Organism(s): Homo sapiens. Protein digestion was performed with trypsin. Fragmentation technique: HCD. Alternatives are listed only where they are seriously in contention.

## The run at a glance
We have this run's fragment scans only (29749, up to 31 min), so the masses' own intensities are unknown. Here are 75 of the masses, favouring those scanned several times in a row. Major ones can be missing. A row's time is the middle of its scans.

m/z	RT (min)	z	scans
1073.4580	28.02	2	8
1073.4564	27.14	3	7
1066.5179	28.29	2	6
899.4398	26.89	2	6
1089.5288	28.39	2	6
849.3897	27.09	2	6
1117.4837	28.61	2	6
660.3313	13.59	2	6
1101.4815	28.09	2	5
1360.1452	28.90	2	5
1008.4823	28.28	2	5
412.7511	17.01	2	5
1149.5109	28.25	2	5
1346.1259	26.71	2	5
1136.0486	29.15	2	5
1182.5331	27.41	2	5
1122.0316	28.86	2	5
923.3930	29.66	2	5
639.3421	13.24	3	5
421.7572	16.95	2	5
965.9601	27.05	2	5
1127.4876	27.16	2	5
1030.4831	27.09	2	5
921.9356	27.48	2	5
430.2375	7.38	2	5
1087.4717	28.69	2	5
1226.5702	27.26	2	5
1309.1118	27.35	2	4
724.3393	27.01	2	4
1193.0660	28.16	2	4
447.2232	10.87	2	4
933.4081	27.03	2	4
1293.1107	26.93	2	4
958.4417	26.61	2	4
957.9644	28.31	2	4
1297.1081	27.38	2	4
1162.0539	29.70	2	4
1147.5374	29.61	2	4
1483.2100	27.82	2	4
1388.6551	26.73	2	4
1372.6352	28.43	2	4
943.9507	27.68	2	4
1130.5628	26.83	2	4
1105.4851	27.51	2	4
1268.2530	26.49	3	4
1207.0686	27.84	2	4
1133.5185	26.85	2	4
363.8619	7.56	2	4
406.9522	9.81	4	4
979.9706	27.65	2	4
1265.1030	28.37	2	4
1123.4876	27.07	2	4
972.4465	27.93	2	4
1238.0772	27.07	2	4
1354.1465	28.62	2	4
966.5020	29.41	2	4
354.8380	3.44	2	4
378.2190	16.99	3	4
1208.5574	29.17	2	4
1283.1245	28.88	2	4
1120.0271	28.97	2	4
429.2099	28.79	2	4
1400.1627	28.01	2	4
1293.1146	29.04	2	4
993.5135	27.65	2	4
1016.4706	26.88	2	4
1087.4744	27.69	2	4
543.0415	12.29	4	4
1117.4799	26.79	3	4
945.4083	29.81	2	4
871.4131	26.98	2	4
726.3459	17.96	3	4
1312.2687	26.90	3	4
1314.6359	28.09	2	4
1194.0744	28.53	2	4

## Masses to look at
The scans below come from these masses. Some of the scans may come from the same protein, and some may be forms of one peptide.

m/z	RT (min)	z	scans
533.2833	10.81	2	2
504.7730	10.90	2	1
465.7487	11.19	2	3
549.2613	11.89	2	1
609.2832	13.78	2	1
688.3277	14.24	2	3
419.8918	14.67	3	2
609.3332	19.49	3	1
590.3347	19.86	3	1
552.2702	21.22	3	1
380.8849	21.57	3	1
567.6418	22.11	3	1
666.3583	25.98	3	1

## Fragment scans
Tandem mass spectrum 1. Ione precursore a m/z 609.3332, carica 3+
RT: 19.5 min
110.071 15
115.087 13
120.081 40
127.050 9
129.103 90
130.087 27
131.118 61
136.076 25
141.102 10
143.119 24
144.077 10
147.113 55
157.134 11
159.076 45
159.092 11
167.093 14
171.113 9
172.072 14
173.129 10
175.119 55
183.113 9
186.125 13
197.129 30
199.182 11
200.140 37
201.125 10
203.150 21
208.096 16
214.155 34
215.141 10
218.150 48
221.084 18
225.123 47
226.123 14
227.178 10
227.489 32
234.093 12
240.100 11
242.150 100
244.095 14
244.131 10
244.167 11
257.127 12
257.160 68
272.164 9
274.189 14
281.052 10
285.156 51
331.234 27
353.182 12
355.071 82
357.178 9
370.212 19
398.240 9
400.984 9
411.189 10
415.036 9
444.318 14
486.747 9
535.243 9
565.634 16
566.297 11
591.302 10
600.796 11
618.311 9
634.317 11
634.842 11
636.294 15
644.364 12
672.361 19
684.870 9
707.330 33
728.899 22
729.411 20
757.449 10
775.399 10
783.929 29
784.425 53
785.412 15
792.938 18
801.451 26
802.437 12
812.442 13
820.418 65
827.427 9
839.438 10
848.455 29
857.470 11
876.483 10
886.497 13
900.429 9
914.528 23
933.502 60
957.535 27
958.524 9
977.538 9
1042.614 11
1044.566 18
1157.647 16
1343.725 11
Interpreted peaks: 147.113 [y1 +K], 218.150 [y2 +A], 331.234 [y3 +L], 444.318 [y4 +L], 801.451 [y7 +NNE], 914.528 [y8 +L], 1042.614 [y9 +K], 1157.647 [y10 +D], 1343.725 [y11 +E(cam)], 672.361 [y11²⁺], 728.899 [y12²⁺ +L], 792.938 [y13²⁺ +Q], 242.150 [b2 +LQ], 370.212 [b3 +Q], 129.103 [y1-H2O], 130.087 [y1-NH3], 200.140 [y2-H2O], 201.125 [y2-NH3], 784.425 [y7-NH3], 783.929 [y13-H2O²⁺], 848.455 [y14-NH3²⁺], 225.123 [b2-NH3], 353.182 [b3-NH3], 618.311 [b10-H2O²⁺], 214.155 [a2], 357.178 [internal-NEL]
Best candidate: LQQLE(cam)DKLNNELLAK, probability 0.75; LQQLED(cam)KLNNELLAK, probability 0.15
From: Alpha-1-antiproteinase (SERPINA1, P34955, Bos taurus), a common contaminant

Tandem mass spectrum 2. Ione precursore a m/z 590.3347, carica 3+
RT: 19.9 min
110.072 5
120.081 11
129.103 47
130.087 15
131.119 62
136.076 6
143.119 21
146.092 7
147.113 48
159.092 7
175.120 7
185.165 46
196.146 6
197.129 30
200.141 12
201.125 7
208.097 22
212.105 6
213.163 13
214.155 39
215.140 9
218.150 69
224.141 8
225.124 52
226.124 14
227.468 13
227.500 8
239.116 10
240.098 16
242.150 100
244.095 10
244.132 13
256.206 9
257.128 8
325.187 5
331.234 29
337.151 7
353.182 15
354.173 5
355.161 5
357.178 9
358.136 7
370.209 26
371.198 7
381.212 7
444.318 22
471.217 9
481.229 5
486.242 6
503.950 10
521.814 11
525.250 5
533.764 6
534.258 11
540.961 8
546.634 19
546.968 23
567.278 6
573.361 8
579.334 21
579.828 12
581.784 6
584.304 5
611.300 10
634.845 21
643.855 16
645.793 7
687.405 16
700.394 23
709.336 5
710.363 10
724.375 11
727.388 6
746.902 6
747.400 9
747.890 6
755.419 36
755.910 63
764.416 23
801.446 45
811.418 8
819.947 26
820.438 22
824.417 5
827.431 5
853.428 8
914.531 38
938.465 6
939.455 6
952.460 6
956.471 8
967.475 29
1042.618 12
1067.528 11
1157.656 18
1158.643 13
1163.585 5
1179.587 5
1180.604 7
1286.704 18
Interpreted peaks: 147.113 [y1 +K], 218.150 [y2 +A], 331.234 [y3 +L], 444.318 [y4 +L], 573.361 [y5 +E], 687.405 [y6 +N], 801.446 [y7 +N], 914.531 [y8 +L], 1042.618 [y9 +K], 521.814 [y9²⁺], 1157.656 [y10 +D], 579.334 [y10²⁺], 1286.704 [y11 +E], 643.855 [y11²⁺], 700.394 [y12²⁺ +L], 764.416 [y13²⁺ +Q], 242.150 [b2 +LQ], 370.209 [b3 +Q], 129.103 [y1-H2O], 130.087 [y1-NH3], 200.141 [y2-H2O], 201.125 [y2-NH3], 634.845 [y11-H2O²⁺], 755.419 [y13-H2O²⁺], 755.910 [y13-NH3²⁺], 819.947 [y14-NH3²⁺], 224.141 [b2-H2O], 225.124 [b2-NH3], 353.182 [b3-NH3], 214.155 [a2], 244.095 [internal-NE], 357.178 [internal-NEL], 358.136 [internal-NNE], 471.217 [internal-LNNE]
Best candidate: LQQLEDKLNNELLAK, probability 0.99
From: Alpha-1-antiproteinase (SERPINA1, P34955, Bos taurus), a common contaminant

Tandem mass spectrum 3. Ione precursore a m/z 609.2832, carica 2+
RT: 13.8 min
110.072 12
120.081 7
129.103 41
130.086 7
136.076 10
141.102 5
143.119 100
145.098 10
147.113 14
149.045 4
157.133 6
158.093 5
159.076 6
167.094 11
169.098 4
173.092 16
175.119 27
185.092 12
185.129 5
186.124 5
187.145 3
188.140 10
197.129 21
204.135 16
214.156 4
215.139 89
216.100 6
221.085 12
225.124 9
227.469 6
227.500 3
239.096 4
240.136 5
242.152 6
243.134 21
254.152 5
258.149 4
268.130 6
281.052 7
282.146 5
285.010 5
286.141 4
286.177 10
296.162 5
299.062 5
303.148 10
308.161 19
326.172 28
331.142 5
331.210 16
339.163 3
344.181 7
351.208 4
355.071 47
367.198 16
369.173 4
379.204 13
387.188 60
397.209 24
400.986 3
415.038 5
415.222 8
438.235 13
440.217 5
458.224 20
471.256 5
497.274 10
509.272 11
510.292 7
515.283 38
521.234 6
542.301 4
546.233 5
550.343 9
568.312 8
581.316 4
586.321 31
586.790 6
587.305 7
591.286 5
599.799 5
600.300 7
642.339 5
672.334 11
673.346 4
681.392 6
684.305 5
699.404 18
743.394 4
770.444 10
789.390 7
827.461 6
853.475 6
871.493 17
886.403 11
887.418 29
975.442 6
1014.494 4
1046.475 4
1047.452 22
Interpreted peaks: 147.113 [y1 +K], 204.135 [y2 +G], 367.198 [y3 +Y], 438.235 [y4 +A], 509.272 [y5 +A], 672.334 [y6 +Y], 887.418 [y8 +SQ], 1047.452 [y9 +C(cam)], 331.142 [b2 +(cam)-IC(cam)], 546.233 [b4 +SQ], 129.103 [y1-H2O], 130.086 [y1-NH3], 186.124 [y2-H2O], 143.119 [a1], 303.148 [a2], 136.076 [Y immonium]
Best candidate: (cam)-IC(cam)SQYAAYGK, probability 0.90
From: Vitamin D-binding protein (GC, Q3MHN5, Bos taurus), a common contaminant

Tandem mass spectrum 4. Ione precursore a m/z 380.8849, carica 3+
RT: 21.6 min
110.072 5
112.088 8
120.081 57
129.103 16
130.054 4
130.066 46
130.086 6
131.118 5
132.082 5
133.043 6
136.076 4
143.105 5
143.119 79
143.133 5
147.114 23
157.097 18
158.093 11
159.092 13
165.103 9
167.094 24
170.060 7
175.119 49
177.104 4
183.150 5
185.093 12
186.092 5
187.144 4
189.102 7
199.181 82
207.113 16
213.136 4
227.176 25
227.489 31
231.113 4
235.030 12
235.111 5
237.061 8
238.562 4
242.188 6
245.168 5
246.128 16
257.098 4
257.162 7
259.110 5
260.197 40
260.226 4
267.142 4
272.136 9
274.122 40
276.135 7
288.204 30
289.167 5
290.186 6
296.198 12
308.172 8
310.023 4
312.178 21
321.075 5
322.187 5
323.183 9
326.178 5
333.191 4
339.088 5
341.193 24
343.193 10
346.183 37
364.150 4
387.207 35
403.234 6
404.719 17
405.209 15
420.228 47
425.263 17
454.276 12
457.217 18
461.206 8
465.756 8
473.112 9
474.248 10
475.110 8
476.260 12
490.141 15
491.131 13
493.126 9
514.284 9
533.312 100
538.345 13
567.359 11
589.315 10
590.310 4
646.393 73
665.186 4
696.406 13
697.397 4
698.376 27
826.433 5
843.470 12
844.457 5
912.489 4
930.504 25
Interpreted peaks: 147.114 [y1 +K], 341.193 [y2 +H(cam)], 454.276 [y3 +L], 567.359 [y4 +L], 696.406 [y5 +E], 843.470 [y6 +F], 930.504 [y7 +S], 465.756 [y7²⁺], 514.284 [y8²⁺ +P], 343.193 [y8³⁺], 129.103 [y1-H2O], 130.086 [y1-NH3], 323.183 [y2-H2O], 912.489 [y7-H2O], 183.150 [a2], 110.072 [H immonium], 120.081 [F immonium]
Best candidate: LPSFELLH(cam)K, probability 0.40
From: DNA damage-binding protein 1 (DDB1, Q16531), if the peptide is right

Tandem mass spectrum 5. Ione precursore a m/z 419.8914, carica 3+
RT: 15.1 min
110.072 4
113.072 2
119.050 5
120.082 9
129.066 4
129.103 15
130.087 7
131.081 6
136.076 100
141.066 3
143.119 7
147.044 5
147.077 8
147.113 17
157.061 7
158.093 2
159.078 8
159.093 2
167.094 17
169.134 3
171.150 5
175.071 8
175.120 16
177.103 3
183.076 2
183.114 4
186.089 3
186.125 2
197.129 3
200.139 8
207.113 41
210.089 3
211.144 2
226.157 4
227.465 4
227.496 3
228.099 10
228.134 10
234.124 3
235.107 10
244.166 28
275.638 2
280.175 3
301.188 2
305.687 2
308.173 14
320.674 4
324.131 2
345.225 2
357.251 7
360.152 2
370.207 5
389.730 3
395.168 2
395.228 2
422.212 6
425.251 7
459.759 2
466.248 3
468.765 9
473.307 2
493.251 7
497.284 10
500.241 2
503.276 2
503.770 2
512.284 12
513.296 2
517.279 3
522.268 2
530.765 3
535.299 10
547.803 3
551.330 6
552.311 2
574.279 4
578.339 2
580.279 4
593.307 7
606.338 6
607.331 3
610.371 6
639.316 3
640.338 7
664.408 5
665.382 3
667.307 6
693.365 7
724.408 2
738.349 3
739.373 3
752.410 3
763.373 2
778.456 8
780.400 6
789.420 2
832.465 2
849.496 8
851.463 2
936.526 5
Interpreted peaks: 147.113 [y1 +K], 244.166 [y2 +P], 357.251 [y3 +L], 551.330 [y4 +H(cam)], 664.408 [y5 +L], 778.456 [y6 +N], 389.730 [y6²⁺], 849.496 [y7 +A], 425.251 [y7²⁺], 936.526 [y8 +S], 468.765 [y8²⁺], 512.284 [y9²⁺ +S], 547.803 [y10²⁺ +A], 235.107 [b2 +YA], 129.103 [y1-H2O], 130.087 [y1-NH3], 226.157 [y2-H2O], 832.465 [y7-NH3], 459.759 [y8-H2O²⁺], 503.276 [y9-H2O²⁺], 503.770 [y9-NH3²⁺], 207.113 [a2], 131.081 [internal-AS-CO], 141.066 [internal-AS-H2O], 147.077 [internal-SS-CO], 157.061 [internal-SS-H2O], 158.093 [internal-AN-CO], 159.078 [internal-AS], 175.071 [internal-SS], 186.089 [internal-AN], 200.139 [internal-NL-CO], 211.144 [internal-LP], 228.134 [internal-NL], 280.175 [internal-LH(cam)-CO], 308.173 [internal-LH(cam)], 360.152 [internal-SSAN], 422.212 [internal-NLH(cam)], 493.251 [internal-ANLH(cam)], 535.299 [internal-NLH(cam)L], 110.072 [H immonium], 136.076 [Y immonium]
Best candidate: YASSANLH(cam)LPK, probability 0.90
From: Alpha-1-antiproteinase (SERPINA1, P34955, Bos taurus), a common contaminant

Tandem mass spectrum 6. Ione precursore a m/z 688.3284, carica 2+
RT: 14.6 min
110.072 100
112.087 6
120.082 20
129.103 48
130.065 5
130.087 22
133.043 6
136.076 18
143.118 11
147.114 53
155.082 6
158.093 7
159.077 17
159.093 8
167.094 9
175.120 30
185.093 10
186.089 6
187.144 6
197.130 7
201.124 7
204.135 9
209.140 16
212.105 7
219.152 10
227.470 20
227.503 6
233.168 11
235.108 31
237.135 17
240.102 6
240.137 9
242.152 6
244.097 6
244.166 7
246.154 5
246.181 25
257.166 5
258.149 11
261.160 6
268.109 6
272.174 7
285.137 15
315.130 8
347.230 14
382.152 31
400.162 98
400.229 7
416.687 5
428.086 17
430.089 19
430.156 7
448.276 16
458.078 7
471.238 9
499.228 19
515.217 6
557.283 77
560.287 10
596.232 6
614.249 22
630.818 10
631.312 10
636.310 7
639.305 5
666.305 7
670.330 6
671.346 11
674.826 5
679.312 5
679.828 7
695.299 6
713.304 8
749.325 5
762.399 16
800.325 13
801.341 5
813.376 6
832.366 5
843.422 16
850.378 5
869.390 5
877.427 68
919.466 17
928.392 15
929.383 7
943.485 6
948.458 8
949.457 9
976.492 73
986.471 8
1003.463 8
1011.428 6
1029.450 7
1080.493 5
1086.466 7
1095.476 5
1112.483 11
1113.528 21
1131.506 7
Interpreted peaks: 147.114 [y1 +K], 246.181 [y2 +V], 347.230 [y3 +T], 448.276 [y4 +T], 762.399 [y6 +E(cam)Q], 877.427 [y7 +D], 976.492 [y8 +V], 557.283 [y9²⁺ +H], 630.818 [y10²⁺ +F], 400.162 [b3 +DFH], 499.228 [b4 +V], 614.249 [b5 +D], 800.325 [b6 +E(cam)], 928.392 [b7 +Q], 515.217 [b8²⁺ +T], 129.103 [y1-H2O], 130.087 [y1-NH3], 382.152 [b3-H2O], 1011.428 [b8-H2O], 1112.483 [b9-H2O], 235.108 [a2], 471.238 [a4], 679.312 [parent-H2O²⁺], 679.828 [parent-NH3²⁺], 201.124 [internal-TV], 209.140 [internal-HV-CO], 237.135 [internal-HV], 285.137 [internal-FH], 315.130 [internal-E(cam)Q], 430.156 [internal-DE(cam)Q], 110.072 [H immonium], 120.082 [F immonium]
Best candidate: DFHVDE(cam)QTTVK, probability 0.90
From: Alpha-1-antiproteinase (SERPINA1, P34955, Bos taurus), a common contaminant

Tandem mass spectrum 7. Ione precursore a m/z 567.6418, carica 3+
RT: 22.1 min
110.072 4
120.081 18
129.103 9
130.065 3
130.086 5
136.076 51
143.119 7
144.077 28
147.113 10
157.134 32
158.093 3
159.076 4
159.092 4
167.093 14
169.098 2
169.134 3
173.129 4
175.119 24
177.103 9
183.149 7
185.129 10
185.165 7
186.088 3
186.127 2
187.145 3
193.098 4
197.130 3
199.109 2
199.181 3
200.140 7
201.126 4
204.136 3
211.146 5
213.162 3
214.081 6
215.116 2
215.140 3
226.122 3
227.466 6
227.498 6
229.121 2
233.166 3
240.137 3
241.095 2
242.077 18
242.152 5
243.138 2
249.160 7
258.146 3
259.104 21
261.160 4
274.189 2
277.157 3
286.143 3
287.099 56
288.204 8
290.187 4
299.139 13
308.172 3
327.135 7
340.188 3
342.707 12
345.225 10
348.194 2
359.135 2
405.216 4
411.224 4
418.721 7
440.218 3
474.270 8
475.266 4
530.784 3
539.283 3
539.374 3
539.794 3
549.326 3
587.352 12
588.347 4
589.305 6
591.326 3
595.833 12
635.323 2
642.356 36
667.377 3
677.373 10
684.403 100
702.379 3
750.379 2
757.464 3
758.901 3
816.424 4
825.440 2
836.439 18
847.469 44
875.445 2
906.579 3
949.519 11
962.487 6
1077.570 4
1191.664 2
Interpreted peaks: 175.119 [y1 +R], 288.204 [y2 +L], 642.356 [y5 +PQE], 836.439 [y6 +H(cam)], 418.721 [y6²⁺], 949.519 [y7 +I], 475.266 [y7²⁺], 1077.570 [y8 +Q], 539.283 [y8²⁺], 595.833 [y9²⁺ +L], 677.373 [y10²⁺ +Y], 758.901 [y11²⁺ +Y], 185.129 [b2 +AL], 348.194 [b3 +Y], 158.093 [y1-NH3], 530.784 [y8-NH3²⁺], 750.379 [y11-NH3²⁺], 847.469 [b7-H2O], 157.134 [a2], 405.216 [internal-YLQ], 440.218 [internal-LYY], 110.072 [H immonium], 136.076 [Y immonium]
Best candidate: ALYYLQIH(cam)PQELR, probability 0.70
From: DNA damage-binding protein 1 (DDB1, Q16531), if the peptide is right

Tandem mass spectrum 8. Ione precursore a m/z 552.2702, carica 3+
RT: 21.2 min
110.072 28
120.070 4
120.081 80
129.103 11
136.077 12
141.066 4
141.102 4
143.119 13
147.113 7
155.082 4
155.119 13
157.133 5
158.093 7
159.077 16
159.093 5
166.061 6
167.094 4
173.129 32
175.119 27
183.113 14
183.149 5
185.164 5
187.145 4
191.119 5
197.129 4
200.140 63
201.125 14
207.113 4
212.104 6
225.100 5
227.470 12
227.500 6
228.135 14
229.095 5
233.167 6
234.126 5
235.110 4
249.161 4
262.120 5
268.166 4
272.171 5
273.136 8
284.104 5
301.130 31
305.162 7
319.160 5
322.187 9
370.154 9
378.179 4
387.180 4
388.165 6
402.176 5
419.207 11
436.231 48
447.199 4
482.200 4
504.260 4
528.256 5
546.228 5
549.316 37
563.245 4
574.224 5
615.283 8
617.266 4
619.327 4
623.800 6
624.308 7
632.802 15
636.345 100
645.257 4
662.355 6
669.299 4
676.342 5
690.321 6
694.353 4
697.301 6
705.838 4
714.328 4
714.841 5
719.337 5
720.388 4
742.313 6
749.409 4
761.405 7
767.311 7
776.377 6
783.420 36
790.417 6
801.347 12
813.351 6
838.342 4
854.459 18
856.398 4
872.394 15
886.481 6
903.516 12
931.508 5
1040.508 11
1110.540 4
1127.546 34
Interpreted peaks: 175.119 [y1 +R], 322.187 [y2 +F], 436.231 [y3 +N], 549.316 [y4 +I], 636.345 [y5 +S], 783.420 [y6 +F], 854.459 [y7 +A], 1040.508 [y8 +E(cam)], 1127.546 [y9 +S], 632.802 [y10²⁺ +H], 714.328 [y11²⁺ +Y], 228.135 [b2 +NL], 528.256 [b4 +YH], 615.283 [b5 +S], 801.347 [b6 +E(cam)], 872.394 [b7 +A], 158.093 [y1-NH3], 305.162 [y2-NH3], 419.207 [y3-NH3], 619.327 [y5-NH3], 1110.540 [y9-NH3], 623.800 [y10-H2O²⁺], 705.838 [y11-NH3²⁺], 200.140 [a2], 173.129 [internal-SI-CO], 183.113 [internal-SI-H2O], 201.125 [internal-SI], 225.100 [internal-HS], 262.120 [internal-NF], 273.136 [internal-YH-CO], 301.130 [internal-YH], 370.154 [internal-YHS-H2O], 388.165 [internal-YHS], 482.200 [internal-HSE(cam)A], 574.224 [internal-YHSE(cam)], 110.072 [H immonium], 120.081 [F immonium], 136.077 [Y immonium]
Best candidate: NLYHSE(cam)AFSINFR, probability 0.90
From: Alpha-1-antiproteinase (SERPINA1, P34955, Bos taurus), a common contaminant

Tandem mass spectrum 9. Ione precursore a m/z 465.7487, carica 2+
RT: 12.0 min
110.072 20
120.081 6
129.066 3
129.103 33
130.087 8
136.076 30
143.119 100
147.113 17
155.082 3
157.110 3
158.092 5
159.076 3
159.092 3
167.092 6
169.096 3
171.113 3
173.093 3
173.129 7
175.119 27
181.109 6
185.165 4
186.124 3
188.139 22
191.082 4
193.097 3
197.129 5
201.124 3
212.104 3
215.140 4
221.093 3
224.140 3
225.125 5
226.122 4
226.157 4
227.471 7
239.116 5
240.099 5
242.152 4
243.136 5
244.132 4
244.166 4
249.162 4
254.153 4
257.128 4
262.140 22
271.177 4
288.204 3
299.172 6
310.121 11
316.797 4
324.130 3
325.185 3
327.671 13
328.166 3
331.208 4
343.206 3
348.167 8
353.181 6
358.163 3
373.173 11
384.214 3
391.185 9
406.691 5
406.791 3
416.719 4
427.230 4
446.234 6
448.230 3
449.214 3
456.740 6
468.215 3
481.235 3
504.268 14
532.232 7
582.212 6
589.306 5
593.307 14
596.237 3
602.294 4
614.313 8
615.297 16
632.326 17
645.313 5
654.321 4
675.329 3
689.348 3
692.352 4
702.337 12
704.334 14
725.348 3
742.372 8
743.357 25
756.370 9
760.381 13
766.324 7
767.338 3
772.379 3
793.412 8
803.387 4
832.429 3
Interpreted peaks: 147.113 [y1 +K], 262.140 [y2 +D], 391.185 [y3 +E], 504.268 [y4 +L], 632.326 [y5 +Q], 760.381 [y6 +Q], 171.113 [b1 +(cam)-L], 299.172 [b2 +Q], 427.230 [b3 +Q], 129.103 [y1-H2O], 130.087 [y1-NH3], 244.132 [y2-H2O], 373.173 [y3-H2O], 614.313 [y5-H2O], 615.297 [y5-NH3], 742.372 [y6-H2O], 743.357 [y6-NH3], 143.119 [a1], 271.177 [a2], 456.740 [parent-H2O²⁺], 358.163 [internal-LED]
Best candidate: (cam)-LQQLEDK, probability 0.90
From: Alpha-1-antiproteinase (SERPINA1, P34955, Bos taurus), a common contaminant

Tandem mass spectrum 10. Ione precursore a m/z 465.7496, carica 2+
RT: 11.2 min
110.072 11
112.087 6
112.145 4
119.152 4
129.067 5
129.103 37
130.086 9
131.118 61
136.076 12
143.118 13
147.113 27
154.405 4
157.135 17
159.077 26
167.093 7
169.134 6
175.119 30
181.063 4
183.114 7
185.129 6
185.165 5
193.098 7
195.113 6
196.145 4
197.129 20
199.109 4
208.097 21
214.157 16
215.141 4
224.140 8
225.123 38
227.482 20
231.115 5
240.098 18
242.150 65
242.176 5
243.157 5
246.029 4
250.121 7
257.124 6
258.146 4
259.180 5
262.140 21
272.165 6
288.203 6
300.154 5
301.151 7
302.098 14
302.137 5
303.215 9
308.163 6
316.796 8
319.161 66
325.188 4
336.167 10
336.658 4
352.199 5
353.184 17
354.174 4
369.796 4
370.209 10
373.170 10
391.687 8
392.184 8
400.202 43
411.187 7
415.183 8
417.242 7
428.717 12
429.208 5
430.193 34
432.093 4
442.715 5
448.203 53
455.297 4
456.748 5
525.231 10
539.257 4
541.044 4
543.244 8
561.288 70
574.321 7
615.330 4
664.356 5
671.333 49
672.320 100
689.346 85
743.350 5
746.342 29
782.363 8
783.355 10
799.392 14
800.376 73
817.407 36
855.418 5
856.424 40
Relative to scan 2, the neutral mass is about 838.50 Da lighter. The peaks in common include scan 2's b2, b3 and y1. Shifted by that mass: scan 2's y10 to 319.161 (y2 here), y11 to 448.203 (y3 here).
Interpreted peaks: 147.113 [y1 +K], 319.161 [y2 +D(cam)], 448.203 [y3 +E], 561.288 [y4 +L], 689.346 [y5 +Q], 817.407 [y6 +Q], 242.150 [b2 +LQ], 370.209 [b3 +Q], 129.103 [y1-H2O], 130.086 [y1-NH3], 301.151 [y2-H2O], 302.137 [y2-NH3], 430.193 [y3-H2O], 671.333 [y5-H2O], 672.320 [y5-NH3], 799.392 [y6-H2O], 800.376 [y6-NH3], 400.202 [y6-H2O²⁺], 224.140 [b2-H2O], 225.123 [b2-NH3], 352.199 [b3-H2O], 353.184 [b3-NH3], 214.157 [a2], 257.124 [internal-QQ], 302.098 [internal-ED(cam)], 415.183 [internal-LED(cam)], 543.244 [internal-QLED(cam)]
Best candidate: LQQLED(cam)K, probability 0.75
From: Alpha-1-antiproteinase (SERPINA1, P34955, Bos taurus), a common contaminant, if the peptide is right

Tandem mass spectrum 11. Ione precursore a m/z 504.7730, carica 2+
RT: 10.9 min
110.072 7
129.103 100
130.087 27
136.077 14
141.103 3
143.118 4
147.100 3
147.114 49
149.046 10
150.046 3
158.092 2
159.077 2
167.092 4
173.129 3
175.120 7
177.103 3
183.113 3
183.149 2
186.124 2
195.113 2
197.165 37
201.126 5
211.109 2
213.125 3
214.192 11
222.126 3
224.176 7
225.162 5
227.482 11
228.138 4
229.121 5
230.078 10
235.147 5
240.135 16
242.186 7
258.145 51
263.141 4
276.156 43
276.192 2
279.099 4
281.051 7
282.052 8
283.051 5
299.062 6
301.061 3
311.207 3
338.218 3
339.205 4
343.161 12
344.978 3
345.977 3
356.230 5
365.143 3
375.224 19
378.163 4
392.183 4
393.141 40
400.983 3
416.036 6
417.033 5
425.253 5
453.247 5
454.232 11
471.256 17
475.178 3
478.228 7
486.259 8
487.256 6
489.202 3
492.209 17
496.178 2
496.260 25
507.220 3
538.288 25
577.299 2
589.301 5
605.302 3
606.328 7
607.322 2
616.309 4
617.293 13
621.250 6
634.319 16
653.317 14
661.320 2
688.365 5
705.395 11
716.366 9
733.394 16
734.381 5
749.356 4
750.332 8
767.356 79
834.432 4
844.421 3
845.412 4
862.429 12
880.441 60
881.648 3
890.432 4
Interpreted peaks: 147.114 [y1 +K], 276.156 [y2 +E], 375.224 [y3 +V], 538.288 [y4 +Y], 653.317 [y5 +D], 767.356 [y6 +N], 880.441 [y7 +I], 242.186 [b2 +KI], 356.230 [b3 +N], 471.256 [b4 +D], 634.319 [b5 +Y], 733.394 [b6 +V], 862.429 [b7 +E], 129.103 [y1-H2O], 130.087 [y1-NH3], 258.145 [y2-H2O], 749.356 [y6-H2O], 750.332 [y6-NH3], 224.176 [b2-H2O], 225.162 [b2-NH3], 338.218 [b3-H2O], 339.205 [b3-NH3], 453.247 [b4-H2O], 454.232 [b4-NH3], 616.309 [b5-H2O], 617.293 [b5-NH3], 716.366 [b6-NH3], 844.421 [b7-H2O], 845.412 [b7-NH3], 214.192 [a2], 606.328 [a5], 705.395 [a6], 834.432 [a7], 496.260 [parent-NH3²⁺], 201.126 [internal-VE-CO], 211.109 [internal-VE-H2O], 229.121 [internal-VE], 230.078 [internal-ND], 263.141 [internal-YV], 279.099 [internal-DY], 343.161 [internal-IND], 378.163 [internal-DYV], 392.183 [internal-YVE], 393.141 [internal-NDY], 492.209 [internal-NDYV], 136.077 [Y immonium]
Best candidate: KINDYVEK, probability 0.99
From: Alpha-1-antiproteinase (SERPINA1, P34955, Bos taurus), a common contaminant

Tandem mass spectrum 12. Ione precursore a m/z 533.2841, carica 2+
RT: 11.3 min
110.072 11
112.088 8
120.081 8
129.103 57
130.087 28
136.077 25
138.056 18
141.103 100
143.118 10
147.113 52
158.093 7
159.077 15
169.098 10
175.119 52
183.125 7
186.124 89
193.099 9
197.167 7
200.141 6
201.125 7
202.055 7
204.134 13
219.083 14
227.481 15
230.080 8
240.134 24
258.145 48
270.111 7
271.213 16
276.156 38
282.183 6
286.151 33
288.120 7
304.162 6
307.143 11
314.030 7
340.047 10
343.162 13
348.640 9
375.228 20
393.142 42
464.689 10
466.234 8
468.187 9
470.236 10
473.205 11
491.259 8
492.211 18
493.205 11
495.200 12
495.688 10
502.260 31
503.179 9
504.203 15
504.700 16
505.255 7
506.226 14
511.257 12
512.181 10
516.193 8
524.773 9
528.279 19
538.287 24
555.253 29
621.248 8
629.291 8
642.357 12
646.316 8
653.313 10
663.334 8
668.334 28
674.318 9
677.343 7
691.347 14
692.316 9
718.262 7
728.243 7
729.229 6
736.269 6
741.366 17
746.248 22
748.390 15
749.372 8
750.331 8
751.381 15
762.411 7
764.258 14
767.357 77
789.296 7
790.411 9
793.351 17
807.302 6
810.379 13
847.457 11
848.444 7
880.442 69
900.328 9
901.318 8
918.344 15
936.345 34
Against scan 11, the neutral mass is about 57.02 Da heavier. Recurring here: that scan's y1, y2, y3, y4, y5, y6 and y7. Moved by the same mass: scan 11's b4 to 528.279, b5 to 691.347, b6 to 790.411.
Interpreted peaks: 147.113 [y1 +K], 276.156 [y2 +E], 375.228 [y3 +V], 538.287 [y4 +Y], 653.313 [y5 +D], 767.357 [y6 +N], 880.442 [y7 +I], 186.124 [b1 +(cam)-K], 528.279 [b4 +IND], 691.347 [b5 +Y], 790.411 [b6 +V], 129.103 [y1-H2O], 130.087 [y1-NH3], 258.145 [y2-H2O], 750.331 [y6-NH3], 282.183 [b2-NH3], 511.257 [b4-NH3], 674.318 [b5-NH3], 271.213 [a2], 762.411 [a6], 524.773 [parent-NH3²⁺], 343.162 [internal-IND], 393.142 [internal-NDY], 492.211 [internal-NDYV], 506.226 [internal-INDY], 136.077 [Y immonium]
Best candidate: (cam)-KINDYVEK, probability 0.85
From: Alpha-1-antiproteinase (SERPINA1, P34955, Bos taurus), a common contaminant

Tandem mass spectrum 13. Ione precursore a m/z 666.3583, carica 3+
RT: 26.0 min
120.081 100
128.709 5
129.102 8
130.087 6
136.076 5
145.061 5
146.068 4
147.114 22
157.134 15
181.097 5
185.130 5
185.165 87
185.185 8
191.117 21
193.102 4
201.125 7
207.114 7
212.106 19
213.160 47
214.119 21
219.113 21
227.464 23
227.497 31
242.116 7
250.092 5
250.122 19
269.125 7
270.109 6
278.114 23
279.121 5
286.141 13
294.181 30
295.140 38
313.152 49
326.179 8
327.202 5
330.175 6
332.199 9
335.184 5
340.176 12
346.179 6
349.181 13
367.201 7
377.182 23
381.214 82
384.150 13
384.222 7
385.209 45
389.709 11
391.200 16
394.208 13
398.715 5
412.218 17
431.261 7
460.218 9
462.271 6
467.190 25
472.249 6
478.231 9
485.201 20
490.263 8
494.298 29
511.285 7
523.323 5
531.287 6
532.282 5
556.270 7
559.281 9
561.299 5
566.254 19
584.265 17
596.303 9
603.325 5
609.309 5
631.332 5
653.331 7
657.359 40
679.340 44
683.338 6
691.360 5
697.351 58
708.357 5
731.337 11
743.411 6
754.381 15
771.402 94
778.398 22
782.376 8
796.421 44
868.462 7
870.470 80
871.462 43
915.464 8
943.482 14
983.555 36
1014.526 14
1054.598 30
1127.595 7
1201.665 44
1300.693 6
Interpreted peaks: 147.114 [y1 +K], 294.181 [y2 +F], 381.214 [y3 +S], 494.298 [y4 +I], 657.359 [y5 +Y], 771.402 [y6 +N], 870.470 [y7 +V], 983.555 [y8 +L], 1054.598 [y9 +A], 1201.665 [y10 +F], 213.160 [b2 +VL], 385.209 [b3 +D(cam)], 596.303 [b5 +PN], 697.351 [b6 +T], 796.421 [b7 +V], 943.482 [b8 +F], 1014.526 [b9 +A], 1127.595 [b10 +L], 129.102 [y1-H2O], 130.087 [y1-NH3], 754.381 [y6-NH3], 367.201 [b3-H2O], 679.340 [b6-H2O], 778.398 [b7-H2O], 185.165 [a2], 157.134 [internal-AL-CO], 185.130 [internal-AL], 191.117 [internal-FA-CO], 201.125 [internal-TV], 214.119 [internal-VN], 219.113 [internal-FA], 242.116 [internal-D(cam)P-CO], 270.109 [internal-D(cam)P], 278.114 [internal-NY], 286.141 [internal-LD(cam)], 295.140 [internal-PNT-H2O], 313.152 [internal-PNT], 327.202 [internal-LVN], 332.199 [internal-FAL], 377.182 [internal-VNY], 384.150 [internal-D(cam)PN], 391.200 [internal-NYI], 412.218 [internal-PNTV], 478.231 [internal-NYIS], 485.201 [internal-D(cam)PNT], 490.263 [internal-LVNY], 120.081 [F immonium], 136.076 [Y immonium]
Best candidate: VLD(cam)PNTVFALVNYISFK, probability 0.90
From: Alpha-1-antiproteinase (SERPINA1, P34955, Bos taurus), a common contaminant

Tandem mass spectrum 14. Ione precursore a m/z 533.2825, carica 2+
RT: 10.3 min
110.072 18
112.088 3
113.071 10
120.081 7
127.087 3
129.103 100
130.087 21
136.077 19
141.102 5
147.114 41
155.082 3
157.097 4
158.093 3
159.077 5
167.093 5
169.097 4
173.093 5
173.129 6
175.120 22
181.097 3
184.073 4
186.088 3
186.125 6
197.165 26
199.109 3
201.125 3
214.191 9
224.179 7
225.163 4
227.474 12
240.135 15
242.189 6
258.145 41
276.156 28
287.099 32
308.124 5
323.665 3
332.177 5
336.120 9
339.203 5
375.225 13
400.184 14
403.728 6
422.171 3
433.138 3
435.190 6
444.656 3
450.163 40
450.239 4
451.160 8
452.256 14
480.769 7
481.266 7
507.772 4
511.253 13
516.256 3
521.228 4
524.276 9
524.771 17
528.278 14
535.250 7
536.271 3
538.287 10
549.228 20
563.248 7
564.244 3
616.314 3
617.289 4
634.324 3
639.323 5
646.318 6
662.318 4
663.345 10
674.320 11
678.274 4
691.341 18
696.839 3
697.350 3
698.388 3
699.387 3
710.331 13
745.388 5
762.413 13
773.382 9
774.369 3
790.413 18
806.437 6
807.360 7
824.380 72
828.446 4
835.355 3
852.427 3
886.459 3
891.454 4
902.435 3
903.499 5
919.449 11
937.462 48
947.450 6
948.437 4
The same precursor as scan 12. A modification may sit on another residue here, which would move the fragments between the two sites. Recurring here: scan 12's b4, b5, b6, y1, y2, y3 and y4.
Interpreted peaks: 147.114 [y1 +K], 276.156 [y2 +E], 375.225 [y3 +V], 538.287 [y4 +Y], 710.331 [y5 +D(cam)], 824.380 [y6 +N], 937.462 [y7 +I], 242.189 [b2 +KI], 528.278 [b4 +ND(cam)], 691.341 [b5 +Y], 790.413 [b6 +V], 919.449 [b7 +E], 129.103 [y1-H2O], 130.087 [y1-NH3], 258.145 [y2-H2O], 807.360 [y6-NH3], 224.179 [b2-H2O], 225.163 [b2-NH3], 339.203 [b3-NH3], 511.253 [b4-NH3], 674.320 [b5-NH3], 773.382 [b6-NH3], 902.435 [b7-NH3], 214.191 [a2], 663.345 [a5], 762.413 [a6], 891.454 [a7], 524.276 [parent-H2O²⁺], 524.771 [parent-NH3²⁺], 287.099 [internal-ND(cam)], 308.124 [internal-D(cam)Y-CO], 336.120 [internal-D(cam)Y], 400.184 [internal-IND(cam)], 435.190 [internal-D(cam)YV], 450.163 [internal-ND(cam)Y], 549.228 [internal-ND(cam)YV], 563.248 [internal-IND(cam)Y], 136.077 [Y immonium]
Best candidate: KIND(cam)YVEK, probability 0.90
From: Alpha-1-antiproteinase (SERPINA1, P34955, Bos taurus), a common contaminant

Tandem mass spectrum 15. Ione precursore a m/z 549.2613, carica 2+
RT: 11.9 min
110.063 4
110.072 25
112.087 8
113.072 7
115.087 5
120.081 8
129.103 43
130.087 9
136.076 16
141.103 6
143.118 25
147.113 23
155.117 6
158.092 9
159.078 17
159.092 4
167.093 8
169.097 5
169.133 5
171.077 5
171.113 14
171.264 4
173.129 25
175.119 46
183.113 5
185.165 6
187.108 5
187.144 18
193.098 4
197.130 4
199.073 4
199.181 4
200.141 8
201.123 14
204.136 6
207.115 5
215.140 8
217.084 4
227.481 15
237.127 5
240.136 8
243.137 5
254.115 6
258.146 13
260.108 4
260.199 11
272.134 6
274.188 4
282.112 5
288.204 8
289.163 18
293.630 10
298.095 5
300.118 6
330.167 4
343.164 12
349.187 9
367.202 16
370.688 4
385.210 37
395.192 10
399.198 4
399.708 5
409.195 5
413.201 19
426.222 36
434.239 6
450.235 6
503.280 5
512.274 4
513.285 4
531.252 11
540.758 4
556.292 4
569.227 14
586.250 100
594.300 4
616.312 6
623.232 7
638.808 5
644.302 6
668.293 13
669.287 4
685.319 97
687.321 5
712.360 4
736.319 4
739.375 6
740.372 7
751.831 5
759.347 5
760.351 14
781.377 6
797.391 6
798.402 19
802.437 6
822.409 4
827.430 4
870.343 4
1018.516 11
Interpreted peaks: 175.119 [y1 +R], 289.163 [y2 +N], 426.222 [y3 +H], 586.250 [y4 +C(cam)], 293.630 [y4²⁺], 685.319 [y5 +V], 343.164 [y5²⁺], 798.402 [y6 +I], 399.708 [y6²⁺], 450.235 [y7²⁺ +T], 199.073 [b2 +(pyro)-QS], 300.118 [b3 +T], 413.201 [b4 +I], 512.274 [b5 +V], 158.092 [y1-NH3], 272.134 [y2-NH3], 409.195 [y3-NH3], 569.227 [y4-NH3], 668.293 [y5-NH3], 781.377 [y6-NH3], 282.112 [b3-H2O], 395.192 [b4-H2O], 171.077 [a2], 385.210 [a4], 540.758 [parent-NH3²⁺], 187.144 [internal-TI-CO], 197.130 [internal-TI-H2O], 215.140 [internal-TI], 260.108 [internal-VC(cam)], 298.095 [internal-C(cam)H], 110.072 [H immonium], 112.087 [R-NH3 immonium]
Best candidate: (pyro)-QSTIVC(cam)HNR, probability 0.99
From: DNA damage-binding protein 1 (DDB1, Q16531)

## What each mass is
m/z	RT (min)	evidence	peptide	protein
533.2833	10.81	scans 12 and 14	KIND(cam)YVEK	SERPINA1 of Bos taurus, a contaminant
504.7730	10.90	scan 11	KINDYVEK	SERPINA1 of Bos taurus, a contaminant
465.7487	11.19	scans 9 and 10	(cam)-LQQLEDK	SERPINA1 of Bos taurus, a contaminant
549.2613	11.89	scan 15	(pyro)-QSTIVC(cam)HNR	DDB1
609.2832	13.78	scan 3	(cam)-IC(cam)SQYAAYGK	GC of Bos taurus, a contaminant
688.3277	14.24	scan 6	DFHVDE(cam)QTTVK	SERPINA1 of Bos taurus, a contaminant
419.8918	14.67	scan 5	YASSANLH(cam)LPK	SERPINA1 of Bos taurus, a contaminant
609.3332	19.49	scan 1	LQQLE(cam)DKLNNELLAK (site uncertain)	SERPINA1 of Bos taurus, a contaminant
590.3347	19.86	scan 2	LQQLEDKLNNELLAK	SERPINA1 of Bos taurus, a contaminant
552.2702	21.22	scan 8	NLYHSE(cam)AFSINFR	SERPINA1 of Bos taurus, a contaminant
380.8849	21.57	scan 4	LPSFELLH(cam)K (only a guess)	DDB1, if the peptide is right
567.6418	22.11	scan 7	ALYYLQIH(cam)PQELR (uncertain)	DDB1, if the peptide is right
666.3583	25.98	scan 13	VLD(cam)PNTVFALVNYISFK	SERPINA1 of Bos taurus, a contaminant

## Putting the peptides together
- Scans 1, 2, 5, 6, 8, 9, 11, 12, 13 and 14: 7 peptides of Alpha-1-antiproteinase (SERPINA1, P34955, Bos taurus), a common contaminant. These scans cover residues 158-170, 178-185, 197-213, 229-239, 282-296 and 302-312 of its 416 residues. Scan 10 may belong here too.